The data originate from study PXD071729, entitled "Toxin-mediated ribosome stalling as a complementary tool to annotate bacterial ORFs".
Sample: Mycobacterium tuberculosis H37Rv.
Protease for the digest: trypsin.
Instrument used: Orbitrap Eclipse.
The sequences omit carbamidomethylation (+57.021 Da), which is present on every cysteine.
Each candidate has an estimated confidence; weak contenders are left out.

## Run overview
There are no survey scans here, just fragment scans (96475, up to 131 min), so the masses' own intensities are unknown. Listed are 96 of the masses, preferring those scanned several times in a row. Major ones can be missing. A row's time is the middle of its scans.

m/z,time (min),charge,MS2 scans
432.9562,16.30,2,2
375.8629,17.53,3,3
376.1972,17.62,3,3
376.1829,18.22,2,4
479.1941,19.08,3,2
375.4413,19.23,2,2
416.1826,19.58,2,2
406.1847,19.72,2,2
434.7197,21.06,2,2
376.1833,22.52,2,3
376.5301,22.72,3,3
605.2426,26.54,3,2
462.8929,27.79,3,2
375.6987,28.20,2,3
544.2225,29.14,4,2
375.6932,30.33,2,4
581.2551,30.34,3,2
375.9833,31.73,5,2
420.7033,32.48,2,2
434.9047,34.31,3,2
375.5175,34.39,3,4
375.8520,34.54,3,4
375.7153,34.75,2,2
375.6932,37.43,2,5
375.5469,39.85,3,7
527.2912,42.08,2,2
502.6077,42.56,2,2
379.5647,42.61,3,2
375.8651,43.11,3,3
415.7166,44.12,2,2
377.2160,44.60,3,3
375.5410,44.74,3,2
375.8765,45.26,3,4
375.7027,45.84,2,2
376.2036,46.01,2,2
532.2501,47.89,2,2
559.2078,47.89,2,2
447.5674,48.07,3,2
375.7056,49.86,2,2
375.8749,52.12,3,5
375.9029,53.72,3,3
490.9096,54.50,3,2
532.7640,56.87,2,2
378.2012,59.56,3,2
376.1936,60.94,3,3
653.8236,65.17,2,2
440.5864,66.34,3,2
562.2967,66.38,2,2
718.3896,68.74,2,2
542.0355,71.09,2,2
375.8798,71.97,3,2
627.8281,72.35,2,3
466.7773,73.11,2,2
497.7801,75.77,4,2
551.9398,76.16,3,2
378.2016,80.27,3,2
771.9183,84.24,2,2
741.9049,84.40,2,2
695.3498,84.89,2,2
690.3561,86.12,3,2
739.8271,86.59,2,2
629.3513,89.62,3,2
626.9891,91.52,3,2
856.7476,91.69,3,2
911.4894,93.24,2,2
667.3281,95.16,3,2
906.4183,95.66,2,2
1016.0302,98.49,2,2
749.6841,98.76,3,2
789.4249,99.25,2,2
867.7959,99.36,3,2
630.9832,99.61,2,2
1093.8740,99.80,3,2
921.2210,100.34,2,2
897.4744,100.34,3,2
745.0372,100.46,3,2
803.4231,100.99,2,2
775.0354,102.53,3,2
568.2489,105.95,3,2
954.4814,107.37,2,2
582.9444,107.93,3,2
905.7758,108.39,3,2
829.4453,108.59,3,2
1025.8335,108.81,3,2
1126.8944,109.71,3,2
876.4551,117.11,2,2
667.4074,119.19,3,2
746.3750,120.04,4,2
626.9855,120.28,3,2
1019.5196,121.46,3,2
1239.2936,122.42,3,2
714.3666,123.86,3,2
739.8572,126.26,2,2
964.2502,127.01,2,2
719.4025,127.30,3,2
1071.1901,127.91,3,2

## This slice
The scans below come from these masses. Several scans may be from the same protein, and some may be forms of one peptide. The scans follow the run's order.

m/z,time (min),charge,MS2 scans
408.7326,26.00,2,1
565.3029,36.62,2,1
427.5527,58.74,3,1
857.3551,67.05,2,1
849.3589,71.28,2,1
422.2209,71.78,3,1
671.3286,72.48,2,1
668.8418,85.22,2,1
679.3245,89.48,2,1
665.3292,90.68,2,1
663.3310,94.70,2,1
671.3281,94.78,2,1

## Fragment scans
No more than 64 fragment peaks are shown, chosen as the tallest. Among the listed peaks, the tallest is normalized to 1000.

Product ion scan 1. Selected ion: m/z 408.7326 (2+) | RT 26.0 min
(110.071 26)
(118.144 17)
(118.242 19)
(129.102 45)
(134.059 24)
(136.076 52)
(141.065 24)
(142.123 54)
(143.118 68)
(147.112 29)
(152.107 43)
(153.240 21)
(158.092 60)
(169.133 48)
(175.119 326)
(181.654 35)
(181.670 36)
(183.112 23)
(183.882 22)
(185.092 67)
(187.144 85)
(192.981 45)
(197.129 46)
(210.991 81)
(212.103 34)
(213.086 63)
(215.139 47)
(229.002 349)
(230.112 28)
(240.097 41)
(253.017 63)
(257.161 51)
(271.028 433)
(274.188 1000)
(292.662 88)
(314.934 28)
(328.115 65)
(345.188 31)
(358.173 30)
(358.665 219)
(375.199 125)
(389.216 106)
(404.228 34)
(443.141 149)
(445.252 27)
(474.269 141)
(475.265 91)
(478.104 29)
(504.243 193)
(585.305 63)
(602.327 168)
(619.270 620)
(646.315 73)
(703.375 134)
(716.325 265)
Possible peptides:
1. LTQVAER: 99%
From: Nucleotidyl transferase AbiEii/AbiGii toxin family protein (Rv1045, P96356)
Interpreted peaks: {"175.119": "y1", "602.327": "y5", "474.269": "y4", "703.375": "y6", "375.199": "y3", "292.662": "y5-18^2", "187.144": "a2", "585.305": "y5-17", "158.092": "y1-17", "215.139": "b2", "197.129": "b2-18", "358.173": "y3-17"}
Apparently also in the isolation window: VPDDDVR, charge 2, m/z 408.20; its peaks: y2 274.188, y3 389.216, y4 504.243, y5 619.270, y6 716.325

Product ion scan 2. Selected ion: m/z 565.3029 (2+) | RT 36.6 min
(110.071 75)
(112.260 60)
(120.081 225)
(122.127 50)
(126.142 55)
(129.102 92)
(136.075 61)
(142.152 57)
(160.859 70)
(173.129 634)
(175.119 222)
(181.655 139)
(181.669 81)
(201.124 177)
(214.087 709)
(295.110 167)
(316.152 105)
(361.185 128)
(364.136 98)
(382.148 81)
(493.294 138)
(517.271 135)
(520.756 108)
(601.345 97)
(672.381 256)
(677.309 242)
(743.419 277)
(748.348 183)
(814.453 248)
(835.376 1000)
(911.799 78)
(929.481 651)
Possible peptides:
1. TVDAAAQAVQR: 99%
From: Nucleotidyl transferase AbiEii/AbiGii toxin family protein (Rv1045, P96356)
Interpreted peaks: {"929.481": "y9", "173.129": "a2", "743.419": "y7", "672.381": "y6", "814.453": "y8", "175.119": "y1", "201.124": "b2", "316.152": "b3", "601.345": "y5"}
Apparently also in the isolation window: FM[Oxidation]SACGVADR, charge 2, m/z 565.24; its peaks: b2 295.110, y3 361.185, y5 517.271, y6 677.309, y8 835.376

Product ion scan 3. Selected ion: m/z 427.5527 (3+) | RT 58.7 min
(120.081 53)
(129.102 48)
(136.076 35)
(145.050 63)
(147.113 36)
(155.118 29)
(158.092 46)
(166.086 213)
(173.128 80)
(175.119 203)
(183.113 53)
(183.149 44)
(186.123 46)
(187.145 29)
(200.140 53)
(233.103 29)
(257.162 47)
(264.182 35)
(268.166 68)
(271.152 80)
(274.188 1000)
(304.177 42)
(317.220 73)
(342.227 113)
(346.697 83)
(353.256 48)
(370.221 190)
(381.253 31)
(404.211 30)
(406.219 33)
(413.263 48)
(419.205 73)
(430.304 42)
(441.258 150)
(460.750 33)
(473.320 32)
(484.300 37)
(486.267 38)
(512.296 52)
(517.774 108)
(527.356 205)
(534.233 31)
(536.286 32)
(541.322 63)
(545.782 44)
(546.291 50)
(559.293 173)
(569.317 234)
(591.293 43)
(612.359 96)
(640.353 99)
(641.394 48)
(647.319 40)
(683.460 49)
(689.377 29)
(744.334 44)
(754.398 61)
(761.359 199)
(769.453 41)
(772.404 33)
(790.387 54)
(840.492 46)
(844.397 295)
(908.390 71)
Possible peptides:
1. VM[Oxidation]NLDRFDVR: 99%
From: Catalase-peroxidase (katG, P9WIE5)
Interpreted peaks: {"274.188": "y2", "175.119": "y1", "559.293": "y9-64^2", "517.774": "y8^2", "346.697": "y5^2", "419.205": "int. DRF", "790.387": "y6-17", "183.113": "b2-64", "120.081": "imm. F", "257.162": "y2-17", "158.092": "y1-17", "591.293": "y9^2", "406.219": "precursor-64^3", "460.750": "y7^2", "536.286": "y4", "534.233": "int. DRFD", "404.211": "y6^2"}

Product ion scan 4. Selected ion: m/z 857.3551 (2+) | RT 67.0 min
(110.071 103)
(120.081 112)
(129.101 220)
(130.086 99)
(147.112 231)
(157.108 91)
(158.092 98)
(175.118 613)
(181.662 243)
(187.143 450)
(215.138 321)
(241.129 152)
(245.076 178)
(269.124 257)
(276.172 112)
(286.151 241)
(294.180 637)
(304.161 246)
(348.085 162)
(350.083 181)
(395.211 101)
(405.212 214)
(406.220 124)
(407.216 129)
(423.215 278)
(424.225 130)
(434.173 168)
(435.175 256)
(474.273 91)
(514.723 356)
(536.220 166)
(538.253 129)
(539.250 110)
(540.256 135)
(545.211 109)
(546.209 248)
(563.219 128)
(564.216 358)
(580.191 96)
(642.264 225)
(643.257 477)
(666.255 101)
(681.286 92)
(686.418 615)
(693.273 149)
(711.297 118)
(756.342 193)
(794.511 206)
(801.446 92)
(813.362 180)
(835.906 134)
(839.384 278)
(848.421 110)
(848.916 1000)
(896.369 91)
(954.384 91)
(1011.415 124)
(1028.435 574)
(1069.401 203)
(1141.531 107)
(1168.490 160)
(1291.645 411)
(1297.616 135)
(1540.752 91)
Possible peptides:
1. M[Oxidation]NNGLVDASDFDDER: 90%
From: Phosphotransferase (J8J21_22660, A0ABD4QAR3)
Interpreted peaks: {"175.118": "y1", "304.161": "y2", "286.151": "y2-18", "1069.401": "y9", "813.362": "b8-18", "1168.490": "y10", "120.081": "imm. F", "158.092": "y1-17", "681.286": "y5", "157.108": "y1-18", "954.384": "y8"}
Apparently also in the isolation window: REHPTYEDIVGLER, charge 2, m/z 857.43; its peaks: y6 686.418, y7 801.446, b9 1141.531, y11 1291.645, b11 1297.616

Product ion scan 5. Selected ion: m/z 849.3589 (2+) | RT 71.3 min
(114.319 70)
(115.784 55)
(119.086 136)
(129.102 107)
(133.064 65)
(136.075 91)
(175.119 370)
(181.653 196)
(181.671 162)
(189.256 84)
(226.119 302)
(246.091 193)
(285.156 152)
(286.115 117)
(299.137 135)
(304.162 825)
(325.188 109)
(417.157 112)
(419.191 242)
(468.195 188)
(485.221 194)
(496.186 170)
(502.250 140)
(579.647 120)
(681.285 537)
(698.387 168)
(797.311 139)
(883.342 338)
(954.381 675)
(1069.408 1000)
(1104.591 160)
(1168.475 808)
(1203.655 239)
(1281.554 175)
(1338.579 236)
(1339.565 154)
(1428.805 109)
Relative to scan 4, this peptide measures about 15.99 Da lighter. The peaks in common include scan 4's y1, y2, y5, y8, y9 and y10.
Possible peptides:
1. MNNGLVDASDFDDER: 99%
From: Phosphotransferase (J8J21_22660, A0ABD4QAR3)
Interpreted peaks: {"1069.408": "y9", "304.162": "y2", "1168.475": "y10", "954.381": "y8", "681.285": "y5", "175.119": "y1", "883.342": "y7", "419.191": "y3", "1338.579": "y12", "246.091": "b2", "1281.554": "y11", "285.156": "int. NGL", "286.115": "int. NNG", "417.157": "b4"}

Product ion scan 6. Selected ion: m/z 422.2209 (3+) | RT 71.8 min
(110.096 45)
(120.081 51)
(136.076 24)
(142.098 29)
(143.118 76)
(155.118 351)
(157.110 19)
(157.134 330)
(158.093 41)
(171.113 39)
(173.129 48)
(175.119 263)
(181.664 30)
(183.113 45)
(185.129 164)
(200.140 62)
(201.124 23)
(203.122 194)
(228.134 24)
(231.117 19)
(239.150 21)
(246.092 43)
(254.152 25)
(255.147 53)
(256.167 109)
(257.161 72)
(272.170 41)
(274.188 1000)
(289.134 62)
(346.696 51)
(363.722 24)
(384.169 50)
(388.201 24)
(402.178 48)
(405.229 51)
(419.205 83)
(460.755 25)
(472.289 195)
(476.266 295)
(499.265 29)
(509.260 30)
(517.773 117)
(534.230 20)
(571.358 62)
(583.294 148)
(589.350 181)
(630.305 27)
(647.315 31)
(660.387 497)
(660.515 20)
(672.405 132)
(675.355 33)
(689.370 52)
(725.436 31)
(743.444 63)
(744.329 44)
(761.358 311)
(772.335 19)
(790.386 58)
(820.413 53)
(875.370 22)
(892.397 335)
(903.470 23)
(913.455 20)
Compared with scan 3, this peptide measures about 16.00 Da lighter. Shared peaks include that scan's y1, y2, y5^2, y7^2 and y8^2. Shifted by that mass, divided by the ion's charge: that scan's y9^2 to 583.294.
Possible peptides:
1. VMNLDRFDVR: 99%
From: Catalase-peroxidase (katG, P9WIE5)
Interpreted peaks: {"274.188": "y2", "175.119": "y1", "203.122": "a2", "583.294": "y9^2", "517.773": "y8^2", "419.205": "int. DRF", "257.161": "y2-17", "790.386": "y6-17", "346.696": "y5^2", "120.081": "imm. F", "158.093": "y1-17", "675.355": "y5-17", "509.260": "y8-17^2", "499.265": "int. NLDR", "460.755": "y7^2", "903.470": "y7-17", "534.230": "int. DRFD", "157.110": "y1-18", "231.117": "b2"}
Apparently also in the isolation window: VATVSLPR, charge 2, m/z 421.76; its peaks: b2 171.113, y2 272.170, y4 472.289, y5 571.358, y6 672.405, y7 743.444

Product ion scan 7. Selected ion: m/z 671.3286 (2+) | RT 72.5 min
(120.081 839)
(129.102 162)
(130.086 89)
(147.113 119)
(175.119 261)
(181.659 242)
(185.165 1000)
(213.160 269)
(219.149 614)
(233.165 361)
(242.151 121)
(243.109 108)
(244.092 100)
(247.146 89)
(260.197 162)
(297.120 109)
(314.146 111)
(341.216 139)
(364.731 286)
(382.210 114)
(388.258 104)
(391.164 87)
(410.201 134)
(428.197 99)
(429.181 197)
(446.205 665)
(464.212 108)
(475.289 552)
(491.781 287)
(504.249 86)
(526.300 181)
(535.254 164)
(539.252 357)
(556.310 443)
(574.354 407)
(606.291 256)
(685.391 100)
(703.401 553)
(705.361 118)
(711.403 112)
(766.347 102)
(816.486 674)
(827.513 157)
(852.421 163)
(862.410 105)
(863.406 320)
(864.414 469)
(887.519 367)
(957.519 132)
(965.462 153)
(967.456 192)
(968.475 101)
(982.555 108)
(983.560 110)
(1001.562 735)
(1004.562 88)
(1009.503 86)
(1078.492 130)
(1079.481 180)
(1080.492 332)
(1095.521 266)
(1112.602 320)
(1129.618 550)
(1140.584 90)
Possible peptides:
1. FVQDFVAAW[Oxidation]DK: 75%
From: Catalase-peroxidase (katG, P9WIE5), if the peptide is right
Interpreted peaks: {"120.081": "imm. F", "446.205": "y3-18", "219.149": "a2", "539.252": "y9-18^2", "1095.521": "y9", "606.291": "y5", "967.456": "y8", "535.254": "y4", "852.421": "y7", "129.102": "y1-18", "1078.492": "y9-17", "242.151": "int. VAA", "147.113": "y1", "705.361": "y6", "464.212": "y3", "130.086": "y1-17", "247.146": "b2", "391.164": "int. QDF"}

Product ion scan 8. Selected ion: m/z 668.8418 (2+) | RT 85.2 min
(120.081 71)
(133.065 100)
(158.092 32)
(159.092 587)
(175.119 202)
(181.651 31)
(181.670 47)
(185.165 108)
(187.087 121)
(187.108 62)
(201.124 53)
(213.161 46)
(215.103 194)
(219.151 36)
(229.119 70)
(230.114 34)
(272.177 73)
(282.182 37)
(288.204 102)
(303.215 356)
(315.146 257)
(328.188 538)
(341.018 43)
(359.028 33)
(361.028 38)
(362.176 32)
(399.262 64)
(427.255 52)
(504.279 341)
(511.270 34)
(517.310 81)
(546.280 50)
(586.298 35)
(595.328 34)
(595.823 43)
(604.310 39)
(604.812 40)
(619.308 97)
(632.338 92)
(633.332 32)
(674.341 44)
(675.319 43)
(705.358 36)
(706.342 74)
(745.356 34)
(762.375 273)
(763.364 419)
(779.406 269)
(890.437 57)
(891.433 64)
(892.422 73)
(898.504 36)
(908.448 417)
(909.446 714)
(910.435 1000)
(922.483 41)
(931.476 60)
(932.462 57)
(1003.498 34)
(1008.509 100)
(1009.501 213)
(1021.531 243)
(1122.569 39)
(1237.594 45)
Possible peptides:
1. VDLVFGSN[Deamidated]SELR: 99%
From: Catalase-peroxidase (katG, P9WIE5)
Interpreted peaks: {"910.435": "y8", "328.188": "b3", "763.364": "y7", "504.279": "y4", "1009.501": "y9", "175.119": "y1", "215.103": "b2", "185.165": "int. LV-28", "288.204": "y2", "619.308": "y5", "706.342": "y6", "892.422": "y8-18", "120.081": "imm. F", "229.119": "int. DL", "399.262": "a4", "187.108": "a2", "201.124": "int. DL-28", "427.255": "b4", "213.161": "int. LV", "1237.594": "y11", "1122.569": "y10", "745.356": "y7-18", "158.092": "y1-17"}

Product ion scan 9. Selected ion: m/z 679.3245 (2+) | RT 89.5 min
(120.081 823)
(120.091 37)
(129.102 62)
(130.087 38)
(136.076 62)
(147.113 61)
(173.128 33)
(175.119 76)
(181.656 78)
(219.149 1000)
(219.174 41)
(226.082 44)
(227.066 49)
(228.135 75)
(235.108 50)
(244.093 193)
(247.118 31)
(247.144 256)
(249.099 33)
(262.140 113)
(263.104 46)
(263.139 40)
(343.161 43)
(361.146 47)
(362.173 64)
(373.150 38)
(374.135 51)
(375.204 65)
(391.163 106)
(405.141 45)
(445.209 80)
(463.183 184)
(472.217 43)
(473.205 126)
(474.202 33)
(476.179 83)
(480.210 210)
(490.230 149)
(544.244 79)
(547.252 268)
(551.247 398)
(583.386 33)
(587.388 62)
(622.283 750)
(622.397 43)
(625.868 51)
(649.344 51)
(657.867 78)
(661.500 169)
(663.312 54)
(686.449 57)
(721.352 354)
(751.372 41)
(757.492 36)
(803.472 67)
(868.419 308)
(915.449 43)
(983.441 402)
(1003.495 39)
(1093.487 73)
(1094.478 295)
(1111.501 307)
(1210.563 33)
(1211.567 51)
Possible peptides:
1. FVQDFVAAW[Dioxidation]DK: 90%
From: Catalase-peroxidase (katG, P9WIE5)
Interpreted peaks: {"219.149": "a2", "120.081": "imm. F", "622.283": "y5", "983.441": "y8", "551.247": "y4", "721.352": "y6", "868.419": "y7", "1111.501": "y9", "1094.478": "y9-17", "547.252": "y9-18^2", "247.144": "b2", "480.210": "y3", "244.093": "int. QD", "463.183": "y3-17", "490.230": "b4", "473.205": "b4-17", "262.140": "y2", "391.163": "int. QDF", "476.179": "int. AAW[Dioxidation]D", "228.135": "int. VQ", "1093.487": "y9-18", "375.204": "b3", "362.173": "int. DFV", "129.102": "y1-18", "147.113": "y1", "235.108": "int. DF-28", "263.104": "int. DF", "405.141": "int. AW[Dioxidation]D", "343.161": "int. VQD", "472.217": "b4-18", "130.087": "y1-17"}

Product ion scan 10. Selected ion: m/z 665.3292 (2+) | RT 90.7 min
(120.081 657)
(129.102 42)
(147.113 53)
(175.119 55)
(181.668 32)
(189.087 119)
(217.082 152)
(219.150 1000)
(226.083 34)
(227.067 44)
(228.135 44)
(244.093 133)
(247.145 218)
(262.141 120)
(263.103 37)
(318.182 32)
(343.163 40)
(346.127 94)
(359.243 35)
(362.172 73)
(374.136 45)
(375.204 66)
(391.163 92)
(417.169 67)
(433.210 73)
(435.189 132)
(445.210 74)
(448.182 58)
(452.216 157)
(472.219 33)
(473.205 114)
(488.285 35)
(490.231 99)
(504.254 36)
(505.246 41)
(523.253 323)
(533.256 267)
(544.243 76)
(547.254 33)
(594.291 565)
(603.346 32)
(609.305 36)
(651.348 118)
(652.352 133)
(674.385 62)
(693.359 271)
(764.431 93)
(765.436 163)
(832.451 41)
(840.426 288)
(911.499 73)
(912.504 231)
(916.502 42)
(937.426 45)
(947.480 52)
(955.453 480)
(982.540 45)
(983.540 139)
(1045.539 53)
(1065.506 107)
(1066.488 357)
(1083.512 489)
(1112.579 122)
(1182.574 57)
Relative to scan 9, this peptide measures about 27.99 Da lighter. The peaks in common include scan 9's b2, b3, b4, y1 and y2. Shifted by that mass: that scan's y3 to 452.216, y4 to 523.253, y5 to 594.291, y6 to 693.359, y7 to 840.426.
Possible peptides:
1. FVQDFVAAW[Trp->Kynurenin]DK: 90%
From: Catalase-peroxidase (katG, P9WIE5)
Interpreted peaks: {"219.150": "a2", "120.081": "imm. F", "594.291": "y5", "1083.512": "y9", "955.453": "y8", "1066.488": "y9-17", "523.253": "y4", "840.426": "y7", "693.359": "y6", "533.256": "y9-18^2", "247.145": "b2", "452.216": "y3", "244.093": "int. QD", "435.189": "y3-17", "262.141": "y2", "473.205": "b4-17", "1065.506": "y9-18", "490.231": "b4", "391.163": "int. QDF", "433.210": "int. DFVA", "362.172": "int. DFV", "375.204": "b3", "448.182": "int. AAW[Trp->Kynurenin]D", "1182.574": "y10", "147.113": "y1", "228.135": "int. VQ", "129.102": "y1-18", "505.246": "y4-18", "343.163": "int. VQD", "263.103": "int. DF", "472.219": "b4-18", "318.182": "int. FVA"}

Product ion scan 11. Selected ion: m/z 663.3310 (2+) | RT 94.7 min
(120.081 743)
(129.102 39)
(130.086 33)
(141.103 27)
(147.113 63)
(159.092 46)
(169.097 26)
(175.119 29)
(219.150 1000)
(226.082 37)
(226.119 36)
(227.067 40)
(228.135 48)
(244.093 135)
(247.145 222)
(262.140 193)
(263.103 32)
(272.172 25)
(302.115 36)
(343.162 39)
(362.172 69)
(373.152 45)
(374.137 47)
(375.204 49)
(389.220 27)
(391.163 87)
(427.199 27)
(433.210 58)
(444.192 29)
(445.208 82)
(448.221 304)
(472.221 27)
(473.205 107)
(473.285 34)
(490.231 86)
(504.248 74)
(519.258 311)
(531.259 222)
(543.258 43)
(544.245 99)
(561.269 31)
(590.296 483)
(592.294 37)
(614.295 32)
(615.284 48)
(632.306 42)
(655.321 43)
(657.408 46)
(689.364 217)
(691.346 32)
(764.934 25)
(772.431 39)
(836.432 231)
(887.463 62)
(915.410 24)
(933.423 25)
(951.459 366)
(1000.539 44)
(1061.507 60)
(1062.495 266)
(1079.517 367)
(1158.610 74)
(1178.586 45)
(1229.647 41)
Against scan 10, the neutral mass is about 4.00 Da lighter. The peaks in common include that scan's b2, b3, b4, y1 and y2. Shifted by that mass: scan 10's y3 to 448.221, y4 to 519.258, y5 to 590.296, y6 to 689.364, y7 to 836.432.
Possible peptides:
1. FVQDFVAAWDK: 99%
From: Catalase-peroxidase (katG, P9WIE5)
Interpreted peaks: {"219.150": "a2", "120.081": "imm. F", "590.296": "y5", "1079.517": "y9", "951.459": "y8", "519.258": "y4", "448.221": "y3", "1062.495": "y9-17", "836.432": "y7", "531.259": "y9-18^2", "247.145": "b2", "689.364": "y6", "262.140": "y2", "244.093": "int. QD", "473.205": "b4-17", "391.163": "int. QDF", "490.231": "b4", "362.172": "int. DFV", "147.113": "y1", "1061.507": "y9-18", "433.210": "int. DFVA", "375.204": "b3", "228.135": "int. VQ", "159.092": "imm. W", "373.152": "int. AWD", "1178.586": "y10", "129.102": "y1-18", "343.162": "int. VQD", "302.115": "int. WD", "130.086": "y1-17", "263.103": "int. DF", "444.192": "int. AAWD", "472.221": "b4-18", "389.220": "int. FVAA"}

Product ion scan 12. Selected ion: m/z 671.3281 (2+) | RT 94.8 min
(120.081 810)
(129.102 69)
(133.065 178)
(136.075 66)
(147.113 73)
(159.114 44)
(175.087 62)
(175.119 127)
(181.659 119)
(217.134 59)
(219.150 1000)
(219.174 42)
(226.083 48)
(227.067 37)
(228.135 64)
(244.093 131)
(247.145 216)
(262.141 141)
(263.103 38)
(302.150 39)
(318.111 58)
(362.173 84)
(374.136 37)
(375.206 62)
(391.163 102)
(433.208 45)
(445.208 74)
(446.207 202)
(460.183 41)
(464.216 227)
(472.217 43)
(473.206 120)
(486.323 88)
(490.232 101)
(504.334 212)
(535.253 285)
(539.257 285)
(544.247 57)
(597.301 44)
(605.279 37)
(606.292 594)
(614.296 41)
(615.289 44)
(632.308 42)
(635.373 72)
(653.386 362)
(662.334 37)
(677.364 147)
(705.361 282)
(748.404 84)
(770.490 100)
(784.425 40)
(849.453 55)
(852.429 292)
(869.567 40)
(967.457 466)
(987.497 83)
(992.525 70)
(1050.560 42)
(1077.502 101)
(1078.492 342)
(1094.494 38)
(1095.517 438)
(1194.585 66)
Compared with scan 11, the neutral mass is about 15.99 Da heavier. Recurring here: scan 11's b2, b3, b4, y1 and y2. Moved by the same mass: that scan's y3 to 464.216, y4 to 535.253, y5 to 606.292, y6 to 705.361, y7 to 852.429.
Possible peptides:
1. FVQDFVAAW[Oxidation]DK: 90%
From: Catalase-peroxidase (katG, P9WIE5)
Interpreted peaks: {"219.150": "a2", "120.081": "imm. F", "606.292": "y5", "967.457": "y8", "1095.517": "y9", "1078.492": "y9-17", "852.429": "y7", "535.253": "y4", "539.257": "y9-18^2", "705.361": "y6", "464.216": "y3", "247.145": "b2", "446.207": "y3-18", "262.141": "y2", "244.093": "int. QD", "473.206": "b4-17", "391.163": "int. QDF", "490.232": "b4", "1077.502": "y9-18", "362.173": "int. DFV", "147.113": "y1", "129.102": "y1-18", "1194.585": "y10", "228.135": "int. VQ", "375.206": "b3", "318.111": "int. W[Oxidation]D", "433.208": "int. DFVA", "472.217": "b4-18", "460.183": "int. AAW[Oxidation]D", "263.103": "int. DF"}

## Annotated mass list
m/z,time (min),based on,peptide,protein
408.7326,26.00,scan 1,LTQVAER,Nucleotidyl transferase AbiEii/AbiGii toxin family protein (P96356)
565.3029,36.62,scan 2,TVDAAAQAVQR,Nucleotidyl transferase AbiEii/AbiGii toxin family protein (P96356)
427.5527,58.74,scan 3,VM[Oxidation]NLDRFDVR,katG
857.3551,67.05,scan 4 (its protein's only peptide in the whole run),M[Oxidation]NNGLVDASDFDDER,Phosphotransferase (A0ABD4QAR3) (rests on one peptide)
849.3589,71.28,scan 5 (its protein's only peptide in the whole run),MNNGLVDASDFDDER,Phosphotransferase (A0ABD4QAR3) (rests on one peptide)
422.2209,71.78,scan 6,VMNLDRFDVR,katG
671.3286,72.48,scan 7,FVQDFVAAW[Oxidation]DK (uncertain),"katG, if the peptide is right"
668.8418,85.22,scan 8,VDLVFGSN[Deamidated]SELR,katG
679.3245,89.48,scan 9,FVQDFVAAW[Dioxidation]DK,katG
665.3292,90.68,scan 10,FVQDFVAAW[Trp->Kynurenin]DK,katG
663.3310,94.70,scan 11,FVQDFVAAWDK,katG
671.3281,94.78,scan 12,FVQDFVAAW[Oxidation]DK,katG

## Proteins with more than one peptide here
- Scans 1 and 2: 2 peptides of Nucleotidyl transferase AbiEii/AbiGii toxin family protein (Rv1045, P96356). These scans cover residues 19-25 and 272-282 of its 293 residues.
- Scans 3, 6, 8, 9, 10, 11 and 12: 3 peptides of Catalase-peroxidase (katG, P9WIE5). These scans cover residues 694-705 and 720-740 of its 740 residues. Scan 7 may belong here too.